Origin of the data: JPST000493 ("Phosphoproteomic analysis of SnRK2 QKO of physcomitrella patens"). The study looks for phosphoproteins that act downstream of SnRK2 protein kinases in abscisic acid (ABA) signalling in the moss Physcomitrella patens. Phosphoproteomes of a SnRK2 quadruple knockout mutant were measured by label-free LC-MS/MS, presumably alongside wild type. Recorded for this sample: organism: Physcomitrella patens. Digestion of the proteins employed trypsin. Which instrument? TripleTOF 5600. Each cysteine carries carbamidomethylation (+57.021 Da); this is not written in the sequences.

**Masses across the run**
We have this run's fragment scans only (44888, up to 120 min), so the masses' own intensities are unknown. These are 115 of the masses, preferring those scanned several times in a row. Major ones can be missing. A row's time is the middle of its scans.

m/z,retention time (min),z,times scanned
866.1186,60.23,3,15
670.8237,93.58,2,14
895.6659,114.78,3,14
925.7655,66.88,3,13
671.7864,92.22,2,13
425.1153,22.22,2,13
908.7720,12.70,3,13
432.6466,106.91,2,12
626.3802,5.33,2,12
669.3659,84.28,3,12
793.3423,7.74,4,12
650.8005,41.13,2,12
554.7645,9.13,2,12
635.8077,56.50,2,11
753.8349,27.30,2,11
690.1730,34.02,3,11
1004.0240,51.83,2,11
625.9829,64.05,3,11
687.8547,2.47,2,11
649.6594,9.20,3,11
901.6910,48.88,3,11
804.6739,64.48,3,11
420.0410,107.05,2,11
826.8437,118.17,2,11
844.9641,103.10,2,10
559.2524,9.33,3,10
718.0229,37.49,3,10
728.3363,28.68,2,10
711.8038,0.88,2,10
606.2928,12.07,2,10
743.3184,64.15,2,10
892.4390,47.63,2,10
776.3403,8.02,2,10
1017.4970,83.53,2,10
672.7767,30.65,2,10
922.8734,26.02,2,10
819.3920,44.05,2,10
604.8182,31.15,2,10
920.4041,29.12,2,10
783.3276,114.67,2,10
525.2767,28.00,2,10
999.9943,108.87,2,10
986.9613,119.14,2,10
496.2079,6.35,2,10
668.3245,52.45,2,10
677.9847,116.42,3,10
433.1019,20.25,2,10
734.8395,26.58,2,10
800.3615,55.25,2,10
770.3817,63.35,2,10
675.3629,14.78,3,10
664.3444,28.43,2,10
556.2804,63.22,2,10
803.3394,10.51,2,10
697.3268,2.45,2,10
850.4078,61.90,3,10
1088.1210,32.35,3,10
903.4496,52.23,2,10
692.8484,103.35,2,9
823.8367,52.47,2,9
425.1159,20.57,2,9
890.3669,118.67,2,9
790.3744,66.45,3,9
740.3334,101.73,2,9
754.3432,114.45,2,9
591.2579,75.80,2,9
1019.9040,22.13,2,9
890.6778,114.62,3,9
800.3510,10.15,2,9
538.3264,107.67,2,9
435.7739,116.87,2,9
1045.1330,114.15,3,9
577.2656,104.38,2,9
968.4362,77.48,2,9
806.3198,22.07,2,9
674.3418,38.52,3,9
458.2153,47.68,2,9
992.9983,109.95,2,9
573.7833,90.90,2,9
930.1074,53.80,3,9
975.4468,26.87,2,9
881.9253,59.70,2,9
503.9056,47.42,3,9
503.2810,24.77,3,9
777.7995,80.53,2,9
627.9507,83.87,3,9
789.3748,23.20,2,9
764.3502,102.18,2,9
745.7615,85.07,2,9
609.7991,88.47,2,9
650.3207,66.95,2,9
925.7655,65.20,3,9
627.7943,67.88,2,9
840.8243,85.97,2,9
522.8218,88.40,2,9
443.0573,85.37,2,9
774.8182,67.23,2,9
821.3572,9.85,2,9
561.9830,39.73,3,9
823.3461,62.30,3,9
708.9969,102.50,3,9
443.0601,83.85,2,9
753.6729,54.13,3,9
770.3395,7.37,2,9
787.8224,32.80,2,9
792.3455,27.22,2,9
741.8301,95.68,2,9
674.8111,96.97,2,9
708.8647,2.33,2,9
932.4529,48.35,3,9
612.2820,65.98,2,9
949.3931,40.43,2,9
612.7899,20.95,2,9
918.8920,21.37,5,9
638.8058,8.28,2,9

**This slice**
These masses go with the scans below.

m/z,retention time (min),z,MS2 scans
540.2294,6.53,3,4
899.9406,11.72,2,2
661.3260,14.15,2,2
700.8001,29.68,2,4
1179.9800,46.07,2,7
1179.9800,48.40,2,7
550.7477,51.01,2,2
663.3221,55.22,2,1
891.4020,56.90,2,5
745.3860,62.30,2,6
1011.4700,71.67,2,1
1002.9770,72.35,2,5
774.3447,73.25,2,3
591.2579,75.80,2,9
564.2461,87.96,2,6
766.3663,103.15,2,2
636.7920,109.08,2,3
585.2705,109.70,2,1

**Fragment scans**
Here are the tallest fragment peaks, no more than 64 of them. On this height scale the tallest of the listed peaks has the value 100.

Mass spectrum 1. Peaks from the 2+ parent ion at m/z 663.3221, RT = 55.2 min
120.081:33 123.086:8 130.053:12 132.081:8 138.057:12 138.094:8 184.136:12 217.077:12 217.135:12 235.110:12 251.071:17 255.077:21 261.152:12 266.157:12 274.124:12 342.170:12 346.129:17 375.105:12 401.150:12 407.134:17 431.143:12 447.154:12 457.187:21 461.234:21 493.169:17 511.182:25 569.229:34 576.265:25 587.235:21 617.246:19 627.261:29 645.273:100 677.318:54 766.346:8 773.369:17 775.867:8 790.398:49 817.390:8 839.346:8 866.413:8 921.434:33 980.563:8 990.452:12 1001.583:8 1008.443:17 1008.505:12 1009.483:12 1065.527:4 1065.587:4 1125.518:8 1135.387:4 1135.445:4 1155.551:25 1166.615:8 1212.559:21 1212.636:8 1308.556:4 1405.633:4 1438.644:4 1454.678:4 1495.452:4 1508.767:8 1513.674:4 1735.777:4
Annotated peaks: [(261.152, "y2 +NK"), (461.234, "y4 +AE"), (576.265, "y5 +D"), (677.318, "y6 +T"), (790.398, "y7 +I"), (921.434, "y8 +M"), (1155.551, "y10 +FS"), (1212.559, "y11 +G"), (773.369, "y7-NH3"), (990.452, "y9-H2O"), (120.081, "imm(F)")]
Top candidate: IGFSMITDAENK
Probability: 99%
Alternative assignments: -

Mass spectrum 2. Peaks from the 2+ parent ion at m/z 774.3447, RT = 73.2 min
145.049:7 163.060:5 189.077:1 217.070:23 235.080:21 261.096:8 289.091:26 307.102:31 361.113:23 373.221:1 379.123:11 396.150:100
Annotated peaks: [(373.221, "y3 +PTR")]
Top candidate: TS[Phospho]LEEVAM[Oxidation]AFPTR
Probability: 30%
Alternative assignments: T[Phospho]SLEEVAM[Oxidation]AFPTR [15%]; TSLEEVAM[Oxidation]AFPT[Phospho]R [15%]; something else [40%]

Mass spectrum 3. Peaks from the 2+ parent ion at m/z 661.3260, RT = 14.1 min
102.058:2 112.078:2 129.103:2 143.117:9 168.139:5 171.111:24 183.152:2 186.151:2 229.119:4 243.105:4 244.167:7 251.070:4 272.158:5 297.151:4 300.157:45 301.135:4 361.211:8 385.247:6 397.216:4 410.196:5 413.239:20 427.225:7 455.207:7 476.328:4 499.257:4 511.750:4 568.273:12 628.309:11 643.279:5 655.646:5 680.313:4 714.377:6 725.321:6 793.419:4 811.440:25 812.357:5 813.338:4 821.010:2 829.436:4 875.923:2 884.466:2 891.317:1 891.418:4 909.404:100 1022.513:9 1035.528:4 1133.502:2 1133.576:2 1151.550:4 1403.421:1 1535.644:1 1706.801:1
Annotated peaks: [(244.167, "y2 +PK"), (725.321, "y6"), (812.357, "y7 +S"), (909.404, "y8 +P"), (455.207, "y8++"), (511.750, "y9++ +I"), (1151.550, "y10 +E"), (171.111, "b2 +AV"), (300.157, "b3 +E"), (413.239, "b4 +I"), (129.103, "y1-H2O"), (427.225, "y4-H3PO4"), (714.377, "y7-H3PO4"), (811.440, "y8-H3PO4"), (1133.502, "y10-H2O"), (143.117, "a2"), (272.158, "a3"), (385.247, "a4"), (229.119, "VE internal")]
Top candidate: AVEIPSSINS[Phospho]PK
Probability: 95%
Alternative assignments: -

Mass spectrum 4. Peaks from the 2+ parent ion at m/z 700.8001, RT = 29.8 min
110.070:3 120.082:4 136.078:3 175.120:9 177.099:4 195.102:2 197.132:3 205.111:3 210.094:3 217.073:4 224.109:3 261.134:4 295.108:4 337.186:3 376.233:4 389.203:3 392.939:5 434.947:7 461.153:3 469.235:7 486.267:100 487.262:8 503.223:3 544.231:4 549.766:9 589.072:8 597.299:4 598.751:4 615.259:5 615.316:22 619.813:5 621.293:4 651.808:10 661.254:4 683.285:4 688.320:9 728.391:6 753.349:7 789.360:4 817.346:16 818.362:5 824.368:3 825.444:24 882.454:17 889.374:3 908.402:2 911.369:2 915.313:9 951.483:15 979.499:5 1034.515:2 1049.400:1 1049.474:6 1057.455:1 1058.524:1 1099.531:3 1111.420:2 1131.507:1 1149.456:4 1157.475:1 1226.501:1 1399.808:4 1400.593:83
Annotated peaks: [(175.120, "y1 +R"), (486.267, "y4 +PVD"), (615.316, "y5 +E"), (728.391, "y6 +L"), (825.444, "y7 +P"), (882.454, "y8 +G"), (1049.474, "y9 +S[Phospho]"), (598.751, "y10++ +M[Oxidation]"), (1226.501, "b11"), (469.235, "y4-NH3"), (597.299, "y5-H2O"), (951.483, "y9-H3PO4"), (549.766, "y10-H3PO4++"), (688.320, "b7-H3PO4"), (817.346, "b8-H3PO4"), (177.099, "a2"), (651.808, "prec-H3PO4++"), (1400.593, "prec"), (120.082, "imm(F)")]
Top candidate: GFM[Oxidation]S[Phospho]GPLEPVDR
Probability: 99%
Alternative assignments: -

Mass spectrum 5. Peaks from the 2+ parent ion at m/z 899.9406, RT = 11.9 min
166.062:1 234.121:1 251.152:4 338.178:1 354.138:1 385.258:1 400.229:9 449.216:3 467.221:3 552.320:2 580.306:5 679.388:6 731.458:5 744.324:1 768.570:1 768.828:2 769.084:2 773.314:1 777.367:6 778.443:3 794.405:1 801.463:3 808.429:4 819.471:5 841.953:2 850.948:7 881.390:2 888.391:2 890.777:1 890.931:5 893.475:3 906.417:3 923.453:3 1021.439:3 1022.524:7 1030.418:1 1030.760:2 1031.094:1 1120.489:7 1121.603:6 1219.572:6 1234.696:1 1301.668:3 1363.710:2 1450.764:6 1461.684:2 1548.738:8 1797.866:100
Annotated peaks: [(400.229, "y4"), (777.367, "y7 +PVT[Phospho]"), (906.417, "y8 +E"), (1021.439, "y9 +D"), (1120.489, "y10 +V"), (1219.572, "y11 +V"), (1461.684, "y13 +EI"), (1548.738, "y14 +S"), (251.152, "b2 +IH"), (338.178, "b3 +S"), (467.221, "b4 +E"), (580.306, "b5 +I"), (679.388, "b6 +V"), (778.443, "b7 +V"), (893.475, "b8 +D"), (1022.524, "b9 +E"), (808.429, "y8-H3PO4"), (888.391, "y8-H2O"), (923.453, "y9-H3PO4"), (1121.603, "y11-H3PO4"), (1234.696, "y12-H3PO4"), (1363.710, "y13-H3PO4"), (1450.764, "y14-H3PO4"), (794.405, "y15-H3PO4++"), (449.216, "b4-H2O"), (1301.668, "b12-H3PO4"), (850.948, "prec-H3PO4++"), (890.931, "prec-H2O++")]
Top candidate: IHSEIVVDEPVT[Phospho]PAGR
Probability: 99%
Alternative assignments: -

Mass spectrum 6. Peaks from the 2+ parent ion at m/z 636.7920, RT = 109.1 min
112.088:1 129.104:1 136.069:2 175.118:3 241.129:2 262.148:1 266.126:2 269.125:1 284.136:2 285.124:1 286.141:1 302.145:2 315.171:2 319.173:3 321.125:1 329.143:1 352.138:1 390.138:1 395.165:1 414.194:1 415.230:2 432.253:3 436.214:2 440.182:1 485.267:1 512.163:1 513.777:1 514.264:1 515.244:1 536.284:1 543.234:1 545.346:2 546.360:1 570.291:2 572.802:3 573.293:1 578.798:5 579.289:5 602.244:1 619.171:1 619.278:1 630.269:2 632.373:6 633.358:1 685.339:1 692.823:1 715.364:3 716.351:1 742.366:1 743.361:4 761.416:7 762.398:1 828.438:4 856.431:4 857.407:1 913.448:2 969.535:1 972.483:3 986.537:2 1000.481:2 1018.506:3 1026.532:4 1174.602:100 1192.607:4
Annotated peaks: [(175.118, "y1 +R"), (262.148, "y2 +S"), (319.173, "y3 +G"), (432.253, "y4 +L"), (545.346, "y5 +L"), (632.373, "y6 +S"), (761.416, "y7 +E"), (512.163, "b4"), (302.145, "y3-NH3"), (415.230, "y4-NH3"), (986.537, "y9-H3PO4"), (414.194, "b4-H3PO4"), (543.234, "b5-H3PO4"), (630.269, "b6-H3PO4"), (743.361, "b7-H3PO4"), (856.431, "b8-H3PO4"), (913.448, "b9-H3PO4"), (1000.481, "b10-H3PO4")]
Top candidate: MGS[Phospho]RESLLGSR
Probability: 99%
Alternative assignments: -

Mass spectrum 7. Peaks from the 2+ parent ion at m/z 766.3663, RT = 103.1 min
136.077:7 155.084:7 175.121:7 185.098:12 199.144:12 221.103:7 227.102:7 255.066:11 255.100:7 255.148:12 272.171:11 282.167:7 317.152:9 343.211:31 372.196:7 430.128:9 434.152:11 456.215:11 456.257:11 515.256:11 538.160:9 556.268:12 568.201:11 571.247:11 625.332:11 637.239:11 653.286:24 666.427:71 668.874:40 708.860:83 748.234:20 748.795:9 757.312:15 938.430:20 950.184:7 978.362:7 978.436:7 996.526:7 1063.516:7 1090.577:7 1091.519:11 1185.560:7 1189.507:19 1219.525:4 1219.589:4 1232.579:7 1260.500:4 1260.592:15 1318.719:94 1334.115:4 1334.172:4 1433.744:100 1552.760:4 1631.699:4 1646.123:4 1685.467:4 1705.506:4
Annotated peaks: [(175.121, "y1 +R"), (272.171, "y2 +P"), (343.211, "y3 +A"), (666.427, "y6 +PLL"), (708.860, "y12++"), (456.215, "b4"), (571.247, "b5 +D"), (1189.507, "b10"), (255.148, "y2-NH3"), (1318.719, "y12-H3PO4")]
Top candidate: DPSRDQS[Phospho]PLLAPR
Probability: 99%
Alternative assignments: -

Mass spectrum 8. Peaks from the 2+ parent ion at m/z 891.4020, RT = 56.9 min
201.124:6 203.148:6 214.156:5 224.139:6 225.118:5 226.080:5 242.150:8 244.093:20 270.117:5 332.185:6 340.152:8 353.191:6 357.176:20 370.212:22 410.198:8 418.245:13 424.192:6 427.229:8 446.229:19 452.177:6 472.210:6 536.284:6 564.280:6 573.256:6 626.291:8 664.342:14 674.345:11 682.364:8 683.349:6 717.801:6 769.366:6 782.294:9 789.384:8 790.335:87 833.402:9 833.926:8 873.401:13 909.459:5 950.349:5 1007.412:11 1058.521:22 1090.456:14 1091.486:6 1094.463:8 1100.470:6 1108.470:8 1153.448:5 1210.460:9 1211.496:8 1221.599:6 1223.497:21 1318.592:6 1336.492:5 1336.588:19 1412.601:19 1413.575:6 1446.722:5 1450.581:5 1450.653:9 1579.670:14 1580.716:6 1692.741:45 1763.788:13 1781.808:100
Annotated peaks: [(332.185, "y3 +ELA"), (446.229, "y4 +N"), (674.345, "y6 +DL"), (1100.470, "y10"), (1412.601, "y14"), (242.150, "b2 +QL"), (370.212, "b3 +Q"), (427.229, "b4 +G"), (682.364, "b7 +PGT"), (1007.412, "b10 +S[Phospho]SA"), (1108.470, "b11 +T"), (1223.497, "b12 +D"), (1336.588, "b13 +L"), (1579.670, "b15 +NE"), (1692.741, "b16 +L"), (224.139, "b2-H2O"), (410.198, "b4-NH3"), (564.280, "b6-NH3"), (664.342, "b7-H2O"), (909.459, "b10-H3PO4"), (1090.456, "b11-H2O"), (1318.592, "b13-H2O"), (214.156, "a2"), (1781.808, "prec"), (357.176, "LNE internal")]
Top candidate: QLQGPGTS[Phospho]SATDLNELA
Probability: 50%
Alternative assignments: QLQGPGTSS[Phospho]ATDLNELA [40%]; QLQGPGT[Phospho]SSATDLNELA [5%]

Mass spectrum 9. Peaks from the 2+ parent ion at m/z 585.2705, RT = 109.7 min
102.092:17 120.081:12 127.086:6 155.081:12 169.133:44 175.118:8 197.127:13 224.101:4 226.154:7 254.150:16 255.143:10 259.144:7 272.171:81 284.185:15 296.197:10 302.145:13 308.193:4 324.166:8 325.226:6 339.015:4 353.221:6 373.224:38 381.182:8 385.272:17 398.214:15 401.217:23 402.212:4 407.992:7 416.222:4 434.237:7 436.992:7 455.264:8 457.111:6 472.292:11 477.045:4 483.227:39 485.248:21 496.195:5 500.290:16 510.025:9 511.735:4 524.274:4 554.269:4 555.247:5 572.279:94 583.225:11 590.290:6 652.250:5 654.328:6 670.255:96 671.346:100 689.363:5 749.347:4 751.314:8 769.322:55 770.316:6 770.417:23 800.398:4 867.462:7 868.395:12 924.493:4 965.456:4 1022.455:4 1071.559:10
Annotated peaks: [(175.118, "y1 +R"), (272.171, "y2 +P"), (496.195, "y4 +GS[Phospho]"), (583.225, "y5 +S"), (670.255, "y6 +S"), (769.322, "y7 +V"), (868.395, "y8 +V"), (965.456, "y9 +P"), (483.227, "y9++"), (1022.455, "y10 +G"), (511.735, "y10++"), (302.145, "b3 +FGP"), (401.217, "b4 +V"), (500.290, "b5 +V"), (255.143, "y2-NH3"), (398.214, "y4-H3PO4"), (485.248, "y5-H3PO4"), (572.279, "y6-H3PO4"), (652.250, "y6-H2O"), (671.346, "y7-H3PO4"), (751.314, "y7-H2O"), (770.417, "y8-H3PO4"), (867.462, "y9-H3PO4"), (434.237, "y9-H3PO4++"), (924.493, "y10-H3PO4"), (800.398, "b9-H3PO4"), (373.224, "a4"), (472.292, "a5"), (127.086, "GP-CO internal"), (155.081, "GP internal"), (169.133, "PV-CO internal"), (197.127, "PV internal"), (254.150, "GPV internal"), (296.197, "PVV internal"), (120.081, "imm(F)")]
Top candidate: FGPVVSSGS[Phospho]PR
Probability: 99%
Alternative assignments: -

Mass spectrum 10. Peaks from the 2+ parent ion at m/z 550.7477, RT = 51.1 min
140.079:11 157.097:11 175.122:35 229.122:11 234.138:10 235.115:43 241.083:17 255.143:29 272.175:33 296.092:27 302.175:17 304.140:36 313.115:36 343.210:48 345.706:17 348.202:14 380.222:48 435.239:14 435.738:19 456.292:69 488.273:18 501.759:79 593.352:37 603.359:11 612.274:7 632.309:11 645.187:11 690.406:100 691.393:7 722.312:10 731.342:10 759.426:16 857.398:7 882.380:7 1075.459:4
Annotated peaks: [(175.122, "y1 +R"), (272.175, "y2 +P"), (343.210, "y3 +A"), (456.292, "y4 +L"), (593.352, "y5 +H"), (690.406, "y6 +P"), (345.706, "y6++"), (857.398, "y7 +S[Phospho]"), (255.143, "y2-NH3"), (759.426, "y7-H3PO4"), (380.222, "y7-H3PO4++"), (313.115, "b3-H3PO4"), (731.342, "b7-H3PO4"), (501.759, "prec-H3PO4++"), (348.202, "PHL internal")]
Top candidate: DQS[Phospho]PHLAPR
Probability: 99%
Alternative assignments: -

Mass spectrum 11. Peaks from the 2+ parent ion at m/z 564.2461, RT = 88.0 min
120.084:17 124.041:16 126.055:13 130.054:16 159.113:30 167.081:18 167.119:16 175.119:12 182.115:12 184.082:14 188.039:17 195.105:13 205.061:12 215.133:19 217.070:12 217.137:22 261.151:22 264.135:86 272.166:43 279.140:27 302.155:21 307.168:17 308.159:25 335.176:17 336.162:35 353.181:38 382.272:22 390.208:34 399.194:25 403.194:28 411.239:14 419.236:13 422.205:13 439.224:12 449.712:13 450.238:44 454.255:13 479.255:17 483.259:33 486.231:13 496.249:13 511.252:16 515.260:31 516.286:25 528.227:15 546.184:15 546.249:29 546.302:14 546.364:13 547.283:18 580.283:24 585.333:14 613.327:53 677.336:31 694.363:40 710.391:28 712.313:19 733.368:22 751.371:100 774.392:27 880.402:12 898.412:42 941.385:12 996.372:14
Annotated peaks: [(279.140, "y2 +M[Oxidation]L"), (336.162, "y3 +G"), (580.283, "y5 +PF"), (677.336, "y6 +P"), (774.392, "y7 +P"), (941.385, "y8 +S[Phospho]"), (996.372, "b9"), (516.286, "y5-CH4SO"), (710.391, "y7-CH4SO"), (353.181, "b4-H3PO4"), (450.238, "b5-H3PO4"), (547.283, "b6-H3PO4"), (694.363, "b7-H3PO4"), (751.371, "b8-H3PO4"), (898.412, "b9-H3PO4"), (159.113, "a2"), (515.260, "prec-H3PO4++"), (120.084, "imm(F)")]
Top candidate: SVS[Phospho]PPPFGM[Oxidation]L
Probability: 70%
Alternative assignments: S[Phospho]VSPPPFGM[Oxidation]L [30%]

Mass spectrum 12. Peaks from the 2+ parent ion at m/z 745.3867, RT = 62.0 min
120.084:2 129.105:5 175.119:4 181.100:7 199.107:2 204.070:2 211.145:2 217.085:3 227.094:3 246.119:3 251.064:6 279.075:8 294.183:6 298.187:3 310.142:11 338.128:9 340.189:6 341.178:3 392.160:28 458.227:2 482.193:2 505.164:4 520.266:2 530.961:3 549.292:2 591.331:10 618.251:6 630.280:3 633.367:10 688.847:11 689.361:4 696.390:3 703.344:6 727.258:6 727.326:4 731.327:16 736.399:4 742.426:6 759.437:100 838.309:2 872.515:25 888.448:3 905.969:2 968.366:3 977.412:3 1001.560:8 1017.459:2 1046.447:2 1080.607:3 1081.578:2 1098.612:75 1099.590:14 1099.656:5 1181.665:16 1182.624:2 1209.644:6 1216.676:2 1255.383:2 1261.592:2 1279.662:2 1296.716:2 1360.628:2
Annotated peaks: [(175.119, "y1 +R"), (549.292, "y5"), (759.437, "y7 +PL"), (872.515, "y8 +I"), (1001.560, "y9 +E"), (1098.612, "y10 +P"), (688.847, "y12++ +PT[Phospho]"), (211.145, "b2 +IP"), (392.160, "b3 +T[Phospho]"), (618.251, "b5 +PE"), (731.327, "b6 +I"), (1080.607, "y10-H2O"), (1081.578, "y10-NH3"), (1181.665, "y11-H3PO4"), (591.331, "y11-H3PO4++"), (294.183, "b3-H3PO4"), (633.367, "b6-H3PO4"), (703.344, "a6"), (696.390, "prec-H3PO4++"), (279.075, "PT[Phospho] internal"), (505.164, "PT[Phospho]PE internal")]
Top candidate: IPT[Phospho]PEIPLSSTVR
Probability: 99%
Alternative assignments: -

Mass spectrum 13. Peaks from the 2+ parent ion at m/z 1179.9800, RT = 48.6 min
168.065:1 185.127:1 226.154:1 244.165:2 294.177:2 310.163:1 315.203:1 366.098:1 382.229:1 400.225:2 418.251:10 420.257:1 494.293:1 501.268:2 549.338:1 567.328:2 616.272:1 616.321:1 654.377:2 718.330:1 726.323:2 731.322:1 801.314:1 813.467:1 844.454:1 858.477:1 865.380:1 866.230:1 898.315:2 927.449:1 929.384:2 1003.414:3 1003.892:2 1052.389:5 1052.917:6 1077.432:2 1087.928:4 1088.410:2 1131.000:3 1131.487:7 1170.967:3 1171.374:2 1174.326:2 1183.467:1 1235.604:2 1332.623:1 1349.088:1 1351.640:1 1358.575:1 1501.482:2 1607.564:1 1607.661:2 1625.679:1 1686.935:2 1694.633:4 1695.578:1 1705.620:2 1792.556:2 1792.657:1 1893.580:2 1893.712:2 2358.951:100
Annotated peaks: [(244.165, "y2 +PK"), (315.203, "y3 +A"), (501.268, "y5 +GE"), (731.322, "y7 +DD"), (898.315, "y8 +S[Phospho]"), (1501.482, "y13"), (1003.892, "y18++"), (1052.389, "y19++ +P"), (1087.928, "y20++ +A"), (185.127, "b2 +LA"), (654.377, "b7"), (858.477, "b9 +GF"), (226.154, "y2-H2O"), (929.384, "y9-H3PO4"), (1694.633, "y16-H3PO4"), (1003.414, "y19-H3PO4++"), (549.338, "b6-H2O"), (1131.000, "prec-H3PO4++"), (1170.967, "prec-H2O++"), (2358.951, "prec")]
Top candidate: LAAPLTSGFDDEDES[Phospho]DDGEAPK
Probability: 99%
Alternative assignments: -

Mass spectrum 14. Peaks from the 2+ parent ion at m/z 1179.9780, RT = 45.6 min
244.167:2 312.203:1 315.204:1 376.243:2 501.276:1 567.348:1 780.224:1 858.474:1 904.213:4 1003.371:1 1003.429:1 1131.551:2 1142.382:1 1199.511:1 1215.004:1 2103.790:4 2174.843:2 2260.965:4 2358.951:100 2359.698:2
Same precursor as scan 13, but 3 min earlier. Shared peaks include that scan's b9, y2, y3 and y5.
Annotated peaks: [(244.167, "y2 +PK"), (315.204, "y3 +A"), (501.276, "y5 +GE"), (1142.382, "y10"), (2103.790, "y19"), (2174.843, "y20 +A"), (567.348, "b6"), (858.474, "b9 +SGF"), (1003.429, "y19-H3PO4++"), (2358.951, "prec")]
Top candidate: LAAPLTSGFDDEDES[Phospho]DDGEAPK
Probability: 90%
Alternative assignments: -

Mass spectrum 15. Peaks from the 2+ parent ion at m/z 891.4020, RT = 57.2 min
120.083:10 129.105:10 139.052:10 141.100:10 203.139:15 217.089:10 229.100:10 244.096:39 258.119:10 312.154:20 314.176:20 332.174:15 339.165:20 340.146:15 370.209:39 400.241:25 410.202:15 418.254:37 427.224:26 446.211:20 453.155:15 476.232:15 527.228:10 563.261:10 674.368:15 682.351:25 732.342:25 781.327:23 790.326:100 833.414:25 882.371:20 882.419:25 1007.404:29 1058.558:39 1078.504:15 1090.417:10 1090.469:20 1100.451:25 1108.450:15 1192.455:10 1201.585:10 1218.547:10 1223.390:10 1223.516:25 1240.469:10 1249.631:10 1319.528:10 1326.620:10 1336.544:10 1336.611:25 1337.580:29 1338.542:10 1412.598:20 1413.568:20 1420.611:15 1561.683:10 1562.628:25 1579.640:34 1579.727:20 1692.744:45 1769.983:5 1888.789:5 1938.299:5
Annotated peaks: [(203.139, "y2 +LA"), (1100.451, "y10"), (1412.598, "y14"), (370.209, "b3 +QLQ"), (427.224, "b4 +G"), (682.351, "b7 +PGT"), (1007.404, "b10 +S[Phospho]SA"), (1108.450, "b11 +T"), (1223.516, "b12 +D"), (1579.640, "b15 +LNE"), (1692.744, "b16 +L"), (314.176, "y3-H2O"), (1337.580, "y13-H2O"), (1338.542, "y13-NH3"), (410.202, "b4-NH3"), (1090.469, "b11-H2O"), (1319.528, "b13-NH3"), (1561.683, "b15-H2O"), (1562.628, "b15-NH3")]
Top candidate: QLQGPGTS[Phospho]SATDLNELA
Probability: 50%
Alternative assignments: QLQGPGTSS[Phospho]ATDLNELA [40%]; QLQGPGTSSAT[Phospho]DLNELA [5%]

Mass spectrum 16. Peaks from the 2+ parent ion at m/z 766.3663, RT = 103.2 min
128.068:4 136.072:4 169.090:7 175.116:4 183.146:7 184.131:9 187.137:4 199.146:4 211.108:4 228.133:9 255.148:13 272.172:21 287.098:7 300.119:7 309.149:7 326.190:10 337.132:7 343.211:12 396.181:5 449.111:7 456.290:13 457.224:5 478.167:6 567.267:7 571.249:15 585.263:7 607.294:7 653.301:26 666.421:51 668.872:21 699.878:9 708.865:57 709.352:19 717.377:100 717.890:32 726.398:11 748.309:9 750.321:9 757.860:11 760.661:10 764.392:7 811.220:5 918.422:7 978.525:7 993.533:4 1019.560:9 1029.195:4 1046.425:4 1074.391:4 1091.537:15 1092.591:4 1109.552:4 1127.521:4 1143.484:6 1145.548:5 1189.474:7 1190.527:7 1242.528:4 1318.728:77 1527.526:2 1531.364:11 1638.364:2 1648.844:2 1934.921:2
The same precursor as scan 7 and at about the same time. Shared peaks include that scan's b5, y1, y2, y3, y6 and y12++.
Annotated peaks: [(175.116, "y1 +R"), (272.172, "y2 +P"), (343.211, "y3 +A"), (456.290, "y4 +L"), (666.421, "y6 +PL"), (708.865, "y12++"), (300.119, "b3 +DPS"), (571.249, "b5 +RD"), (255.148, "y2-NH3"), (978.525, "y9-H3PO4"), (1318.728, "y12-H3PO4"), (1091.537, "b10-H3PO4"), (1242.528, "b11-H2O"), (717.377, "prec-H3PO4++"), (757.860, "prec-NH3++")]
Top candidate: DPSRDQS[Phospho]PLLAPR
Probability: 99%
Alternative assignments: -

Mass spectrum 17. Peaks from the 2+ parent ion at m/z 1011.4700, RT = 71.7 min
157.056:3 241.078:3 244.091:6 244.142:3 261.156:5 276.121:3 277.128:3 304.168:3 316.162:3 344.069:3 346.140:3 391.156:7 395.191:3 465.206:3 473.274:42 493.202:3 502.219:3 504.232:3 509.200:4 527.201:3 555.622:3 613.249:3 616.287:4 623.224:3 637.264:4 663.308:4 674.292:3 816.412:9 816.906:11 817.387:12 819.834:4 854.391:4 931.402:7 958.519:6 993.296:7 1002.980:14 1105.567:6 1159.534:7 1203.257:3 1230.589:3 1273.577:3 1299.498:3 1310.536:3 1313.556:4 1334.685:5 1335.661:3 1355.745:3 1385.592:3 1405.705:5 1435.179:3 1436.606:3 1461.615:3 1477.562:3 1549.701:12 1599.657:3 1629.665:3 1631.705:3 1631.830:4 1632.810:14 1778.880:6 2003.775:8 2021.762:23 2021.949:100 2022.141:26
Annotated peaks: [(473.274, "y5"), (958.519, "y10"), (1105.567, "y11 +F"), (1334.685, "y13 +ND"), (1405.705, "y14 +A"), (1631.830, "y16 +PE"), (816.412, "y16++"), (1778.880, "y17 +F"), (244.091, "b2 +NE"), (391.156, "b3 +F"), (1436.606, "b13"), (1549.701, "b14 +I"), (1002.980, "prec-NH3++"), (2021.949, "prec")]
Top candidate: NEFPEANDFGSEVIPGATK
Probability: 90%
Alternative assignments: -

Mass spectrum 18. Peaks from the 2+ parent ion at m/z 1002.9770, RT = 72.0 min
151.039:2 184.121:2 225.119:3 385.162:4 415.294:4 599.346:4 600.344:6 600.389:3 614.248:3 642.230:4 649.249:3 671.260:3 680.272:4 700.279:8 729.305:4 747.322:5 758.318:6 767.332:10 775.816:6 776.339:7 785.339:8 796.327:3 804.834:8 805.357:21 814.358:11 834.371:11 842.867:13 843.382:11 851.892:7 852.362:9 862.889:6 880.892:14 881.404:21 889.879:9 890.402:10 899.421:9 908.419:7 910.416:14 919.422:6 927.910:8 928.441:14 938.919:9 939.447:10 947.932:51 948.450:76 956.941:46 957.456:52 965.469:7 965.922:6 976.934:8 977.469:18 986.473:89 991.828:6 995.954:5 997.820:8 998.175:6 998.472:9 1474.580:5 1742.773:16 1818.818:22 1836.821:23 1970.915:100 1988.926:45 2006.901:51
Annotated peaks: no ion series assigned
Top candidate: unknown

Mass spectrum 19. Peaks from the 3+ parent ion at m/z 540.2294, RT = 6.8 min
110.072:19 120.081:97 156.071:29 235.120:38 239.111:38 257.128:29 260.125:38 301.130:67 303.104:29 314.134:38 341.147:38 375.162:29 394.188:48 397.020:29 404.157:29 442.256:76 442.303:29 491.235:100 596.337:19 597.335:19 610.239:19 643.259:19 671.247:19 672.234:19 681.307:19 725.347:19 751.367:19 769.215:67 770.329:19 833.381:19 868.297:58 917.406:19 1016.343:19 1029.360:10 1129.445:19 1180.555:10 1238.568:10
Annotated peaks: [(257.128, "y2 +TH"), (394.188, "y3 +H"), (491.235, "y4 +P"), (301.130, "b2 +YH"), (769.215, "b6"), (868.297, "b7 +V"), (239.111, "y2-H2O"), (671.247, "b6-H3PO4"), (770.329, "b7-H3PO4"), (235.120, "PH internal"), (110.072, "imm(H)"), (120.081, "imm(F)")]
Top candidate: YHS[Phospho]DGEVFLPHTH
Probability: 98%
Alternative assignments: -

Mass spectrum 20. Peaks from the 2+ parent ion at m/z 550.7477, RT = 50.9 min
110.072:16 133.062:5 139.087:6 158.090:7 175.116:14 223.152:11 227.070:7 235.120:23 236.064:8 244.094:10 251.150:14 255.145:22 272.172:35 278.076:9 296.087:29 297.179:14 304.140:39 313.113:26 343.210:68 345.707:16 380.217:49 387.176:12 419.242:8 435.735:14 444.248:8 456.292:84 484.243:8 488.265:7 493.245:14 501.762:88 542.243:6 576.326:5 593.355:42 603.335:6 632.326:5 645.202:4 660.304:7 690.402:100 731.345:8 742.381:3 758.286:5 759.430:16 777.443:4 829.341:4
The same precursor as scan 10 and at about the same time. The peaks in common include scan 10's y1, y2, y3, y4, y5, y6 and y6++.
Annotated peaks: [(175.116, "y1 +R"), (272.172, "y2 +P"), (343.210, "y3 +A"), (456.292, "y4 +L"), (593.355, "y5 +H"), (297.179, "y5++"), (690.402, "y6 +P"), (345.707, "y6++"), (244.094, "b2 +DQ"), (645.202, "b5 +S[Phospho]PH"), (758.286, "b6 +L"), (158.090, "y1-NH3"), (255.145, "y2-NH3"), (576.326, "y5-NH3"), (759.430, "y7-H3PO4"), (380.217, "y7-H3PO4++"), (444.248, "y8-H3PO4++"), (227.070, "b2-NH3"), (313.113, "b3-H3PO4"), (660.304, "b6-H3PO4"), (731.345, "b7-H3PO4"), (501.762, "prec-H3PO4++"), (542.243, "prec-NH3++"), (235.120, "PH internal"), (251.150, "HL internal"), (419.242, "PHLA internal"), (110.072, "imm(H)")]
Top candidate: DQS[Phospho]PHLAPR
Probability: 99%
Alternative assignments: -

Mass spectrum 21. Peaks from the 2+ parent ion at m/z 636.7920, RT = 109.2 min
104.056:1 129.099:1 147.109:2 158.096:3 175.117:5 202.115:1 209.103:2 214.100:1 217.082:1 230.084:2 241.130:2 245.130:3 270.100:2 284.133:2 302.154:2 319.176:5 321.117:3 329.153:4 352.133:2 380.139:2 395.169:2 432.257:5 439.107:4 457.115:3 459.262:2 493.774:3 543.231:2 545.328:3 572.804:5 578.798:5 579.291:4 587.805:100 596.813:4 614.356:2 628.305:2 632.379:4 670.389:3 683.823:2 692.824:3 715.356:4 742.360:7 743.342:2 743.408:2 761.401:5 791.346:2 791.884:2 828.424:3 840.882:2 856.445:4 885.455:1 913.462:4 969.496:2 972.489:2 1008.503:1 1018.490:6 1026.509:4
The same precursor as scan 6 and at about the same time. Recurring here: scan 6's y1, y3, y4, y6 and y7.
Annotated peaks: [(175.117, "y1 +R"), (319.176, "y3 +GS"), (432.257, "y4 +L"), (632.379, "y6 +SL"), (761.401, "y7 +E"), (459.262, "y8++ +R"), (614.356, "y6-H2O"), (743.408, "y7-H2O"), (493.774, "y9-H3PO4++"), (543.231, "b5-H3PO4"), (743.342, "b7-H3PO4"), (856.445, "b8-H3PO4"), (913.462, "b9-H3PO4"), (587.805, "prec-H3PO4++"), (217.082, "ES internal")]
Top candidate: MGS[Phospho]RESLLGSR
Probability: 95%
Alternative assignments: -

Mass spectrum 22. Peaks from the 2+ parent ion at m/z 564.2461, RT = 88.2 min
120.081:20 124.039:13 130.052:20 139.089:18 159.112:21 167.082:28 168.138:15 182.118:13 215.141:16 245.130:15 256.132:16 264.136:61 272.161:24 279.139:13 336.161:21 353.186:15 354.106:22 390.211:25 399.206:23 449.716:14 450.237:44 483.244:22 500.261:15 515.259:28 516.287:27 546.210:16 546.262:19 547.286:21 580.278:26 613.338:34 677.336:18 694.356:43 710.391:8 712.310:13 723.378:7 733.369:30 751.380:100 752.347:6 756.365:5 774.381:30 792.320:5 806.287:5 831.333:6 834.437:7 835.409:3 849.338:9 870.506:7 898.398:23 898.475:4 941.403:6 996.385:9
Annotated peaks: [(279.139, "y2 +M[Oxidation]L"), (336.161, "y3 +G"), (580.278, "y5 +PF"), (677.336, "y6 +P"), (774.381, "y7 +P"), (354.106, "b3 +SVS[Phospho]"), (792.320, "b7"), (849.338, "b8 +G"), (996.385, "b9 +M[Oxidation]"), (272.161, "y3-CH4SO"), (256.132, "b3-H3PO4"), (353.186, "b4-H3PO4"), (450.237, "b5-H3PO4"), (547.286, "b6-H3PO4"), (694.356, "b7-H3PO4"), (751.380, "b8-H3PO4"), (831.333, "b8-H2O"), (898.398, "b9-H3PO4"), (159.112, "a2"), (515.259, "prec-H3PO4++"), (245.130, "PF internal"), (120.081, "imm(F)")]
Top candidate: SVS[Phospho]PPPFGM[Oxidation]L
Probability: 55%
Alternative assignments: S[Phospho]VSPPPFGM[Oxidation]L [45%]

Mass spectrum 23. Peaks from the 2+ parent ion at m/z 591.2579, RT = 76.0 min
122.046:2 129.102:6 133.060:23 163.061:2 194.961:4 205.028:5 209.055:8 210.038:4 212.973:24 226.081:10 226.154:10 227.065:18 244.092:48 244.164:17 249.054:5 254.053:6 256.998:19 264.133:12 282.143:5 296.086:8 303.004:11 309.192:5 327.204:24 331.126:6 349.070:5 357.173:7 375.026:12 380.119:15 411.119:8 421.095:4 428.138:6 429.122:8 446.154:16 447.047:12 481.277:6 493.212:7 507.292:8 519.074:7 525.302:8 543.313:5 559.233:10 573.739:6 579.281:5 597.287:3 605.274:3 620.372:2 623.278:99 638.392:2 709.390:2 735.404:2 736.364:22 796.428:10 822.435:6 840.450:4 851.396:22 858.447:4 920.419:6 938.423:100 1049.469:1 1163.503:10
Annotated peaks: [(244.164, "y2 +PK"), (623.278, "y5 +PTT[Phospho]"), (736.364, "y6 +I"), (851.396, "y7 +D"), (938.423, "y8 +S"), (244.092, "b2 +DQ"), (331.126, "b3 +S"), (446.154, "b4 +D"), (559.233, "b5 +I"), (129.102, "y1-H2O"), (226.154, "y2-H2O"), (327.204, "y3-H3PO4"), (525.302, "y5-H3PO4"), (605.274, "y5-H2O"), (638.392, "y6-H3PO4"), (840.450, "y8-H3PO4"), (920.419, "y8-H2O"), (1049.469, "y9-NH3"), (226.081, "b2-H2O"), (227.065, "b2-NH3"), (428.138, "b4-H2O"), (429.122, "b4-NH3"), (380.119, "PTT[Phospho] internal")]
Top candidate: DQSDIPTT[Phospho]PK
Probability: 98%
Alternative assignments: -

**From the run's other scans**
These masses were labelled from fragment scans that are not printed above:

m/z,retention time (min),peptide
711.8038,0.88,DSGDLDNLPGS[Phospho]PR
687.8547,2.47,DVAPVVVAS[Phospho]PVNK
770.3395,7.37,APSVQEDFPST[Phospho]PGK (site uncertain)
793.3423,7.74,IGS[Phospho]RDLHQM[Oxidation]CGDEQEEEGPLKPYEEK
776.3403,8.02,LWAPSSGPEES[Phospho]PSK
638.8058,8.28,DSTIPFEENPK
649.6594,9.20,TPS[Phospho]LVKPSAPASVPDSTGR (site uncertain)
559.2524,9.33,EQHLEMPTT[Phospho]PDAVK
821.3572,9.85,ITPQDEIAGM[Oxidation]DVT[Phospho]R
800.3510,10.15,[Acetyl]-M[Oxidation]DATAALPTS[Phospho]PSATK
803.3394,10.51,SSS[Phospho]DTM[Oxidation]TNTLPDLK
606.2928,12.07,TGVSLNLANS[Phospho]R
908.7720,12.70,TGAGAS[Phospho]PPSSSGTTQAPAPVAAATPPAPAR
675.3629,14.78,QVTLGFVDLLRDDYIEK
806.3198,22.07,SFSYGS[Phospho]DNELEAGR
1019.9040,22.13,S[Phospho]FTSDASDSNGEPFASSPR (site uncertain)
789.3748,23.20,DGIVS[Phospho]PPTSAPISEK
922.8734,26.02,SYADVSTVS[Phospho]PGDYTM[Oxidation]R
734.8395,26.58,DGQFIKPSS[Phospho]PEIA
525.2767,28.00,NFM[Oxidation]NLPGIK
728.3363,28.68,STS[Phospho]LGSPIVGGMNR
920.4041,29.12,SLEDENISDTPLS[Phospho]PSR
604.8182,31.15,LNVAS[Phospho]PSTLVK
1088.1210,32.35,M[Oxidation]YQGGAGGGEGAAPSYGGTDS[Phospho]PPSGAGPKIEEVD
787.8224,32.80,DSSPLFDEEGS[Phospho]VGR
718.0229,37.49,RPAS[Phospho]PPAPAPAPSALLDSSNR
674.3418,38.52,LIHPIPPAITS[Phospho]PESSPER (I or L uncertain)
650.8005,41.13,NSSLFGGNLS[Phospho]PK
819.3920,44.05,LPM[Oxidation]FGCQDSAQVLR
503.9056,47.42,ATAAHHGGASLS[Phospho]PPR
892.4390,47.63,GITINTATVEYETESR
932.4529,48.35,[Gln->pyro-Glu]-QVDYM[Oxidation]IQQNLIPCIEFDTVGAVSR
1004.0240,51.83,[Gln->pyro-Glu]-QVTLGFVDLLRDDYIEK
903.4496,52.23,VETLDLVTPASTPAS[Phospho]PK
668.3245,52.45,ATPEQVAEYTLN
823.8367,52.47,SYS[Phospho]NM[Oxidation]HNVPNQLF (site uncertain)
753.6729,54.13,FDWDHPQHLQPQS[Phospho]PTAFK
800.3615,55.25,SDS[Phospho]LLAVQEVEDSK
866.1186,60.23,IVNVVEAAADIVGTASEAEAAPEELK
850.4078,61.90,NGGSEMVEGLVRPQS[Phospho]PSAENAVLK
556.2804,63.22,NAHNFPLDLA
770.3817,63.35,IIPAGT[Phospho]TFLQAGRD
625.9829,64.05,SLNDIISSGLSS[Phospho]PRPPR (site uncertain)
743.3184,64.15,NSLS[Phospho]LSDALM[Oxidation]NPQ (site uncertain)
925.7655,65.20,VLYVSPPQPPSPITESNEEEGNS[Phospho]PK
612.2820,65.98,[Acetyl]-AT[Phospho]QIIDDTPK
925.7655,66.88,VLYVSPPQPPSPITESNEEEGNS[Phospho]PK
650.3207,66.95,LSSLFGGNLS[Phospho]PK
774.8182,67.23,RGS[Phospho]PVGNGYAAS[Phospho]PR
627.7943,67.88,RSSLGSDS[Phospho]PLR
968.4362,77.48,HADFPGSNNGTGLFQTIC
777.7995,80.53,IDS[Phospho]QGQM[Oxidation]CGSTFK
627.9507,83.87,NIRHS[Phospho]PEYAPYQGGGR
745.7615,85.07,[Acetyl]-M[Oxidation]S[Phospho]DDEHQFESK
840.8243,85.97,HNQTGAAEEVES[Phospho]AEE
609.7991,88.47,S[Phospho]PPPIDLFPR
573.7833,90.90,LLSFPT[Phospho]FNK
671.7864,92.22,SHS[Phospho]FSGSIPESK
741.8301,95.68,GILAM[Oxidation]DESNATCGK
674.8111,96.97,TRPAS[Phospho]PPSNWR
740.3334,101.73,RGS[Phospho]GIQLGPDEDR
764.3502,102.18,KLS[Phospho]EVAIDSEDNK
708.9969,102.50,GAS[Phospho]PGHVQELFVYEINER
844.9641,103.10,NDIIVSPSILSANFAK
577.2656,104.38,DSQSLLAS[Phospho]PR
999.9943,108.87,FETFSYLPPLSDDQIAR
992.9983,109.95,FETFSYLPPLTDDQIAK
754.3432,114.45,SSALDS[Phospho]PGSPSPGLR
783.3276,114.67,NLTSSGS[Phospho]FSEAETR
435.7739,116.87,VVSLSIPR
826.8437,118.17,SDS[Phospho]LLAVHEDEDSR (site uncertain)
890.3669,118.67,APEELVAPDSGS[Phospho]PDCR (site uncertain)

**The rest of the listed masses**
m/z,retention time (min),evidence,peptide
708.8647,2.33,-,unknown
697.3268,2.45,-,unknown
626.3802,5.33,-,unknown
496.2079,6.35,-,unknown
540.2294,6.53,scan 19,YHS[Phospho]DGEVFLPHTH
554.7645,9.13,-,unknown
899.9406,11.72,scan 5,IHSEIVVDEPVT[Phospho]PAGR
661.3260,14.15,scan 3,AVEIPSSINS[Phospho]PK
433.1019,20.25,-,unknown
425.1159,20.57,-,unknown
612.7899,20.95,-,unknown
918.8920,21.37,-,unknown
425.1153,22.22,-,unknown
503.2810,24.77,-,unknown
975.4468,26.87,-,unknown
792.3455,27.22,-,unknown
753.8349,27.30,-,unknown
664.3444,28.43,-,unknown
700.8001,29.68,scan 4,GFM[Oxidation]S[Phospho]GPLEPVDR
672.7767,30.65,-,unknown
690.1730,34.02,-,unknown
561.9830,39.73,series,"likely a PEG-type polymer or detergent, in a series with steps of C2H4O"
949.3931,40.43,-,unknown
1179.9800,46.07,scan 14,LAAPLTSGFDDEDES[Phospho]DDGEAPK
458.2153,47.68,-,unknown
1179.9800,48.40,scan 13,LAAPLTSGFDDEDES[Phospho]DDGEAPK
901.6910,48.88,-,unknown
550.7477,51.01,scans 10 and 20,DQS[Phospho]PHLAPR
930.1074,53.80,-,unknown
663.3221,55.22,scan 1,IGFSMITDAENK
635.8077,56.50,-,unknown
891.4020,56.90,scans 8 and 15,QLQGPGTS[Phospho]SATDLNELA (site uncertain)
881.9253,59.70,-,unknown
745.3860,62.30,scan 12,IPT[Phospho]PEIPLSSTVR
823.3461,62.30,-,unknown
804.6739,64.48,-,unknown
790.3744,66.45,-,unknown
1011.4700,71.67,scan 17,NEFPEANDFGSEVIPGATK
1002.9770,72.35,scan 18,unknown
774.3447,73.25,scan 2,TS[Phospho]LEEVAM[Oxidation]AFPTR (only a guess)
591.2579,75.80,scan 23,DQSDIPTT[Phospho]PK
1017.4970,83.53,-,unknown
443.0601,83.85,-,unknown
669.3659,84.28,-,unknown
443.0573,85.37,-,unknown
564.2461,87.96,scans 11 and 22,SVS[Phospho]PPPFGM[Oxidation]L (site uncertain)
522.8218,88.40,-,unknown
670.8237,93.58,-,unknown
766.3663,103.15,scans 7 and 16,DPSRDQS[Phospho]PLLAPR
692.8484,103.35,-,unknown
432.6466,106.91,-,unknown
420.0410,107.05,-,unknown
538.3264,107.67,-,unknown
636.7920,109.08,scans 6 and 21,MGS[Phospho]RESLLGSR
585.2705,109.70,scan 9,FGPVVSSGS[Phospho]PR
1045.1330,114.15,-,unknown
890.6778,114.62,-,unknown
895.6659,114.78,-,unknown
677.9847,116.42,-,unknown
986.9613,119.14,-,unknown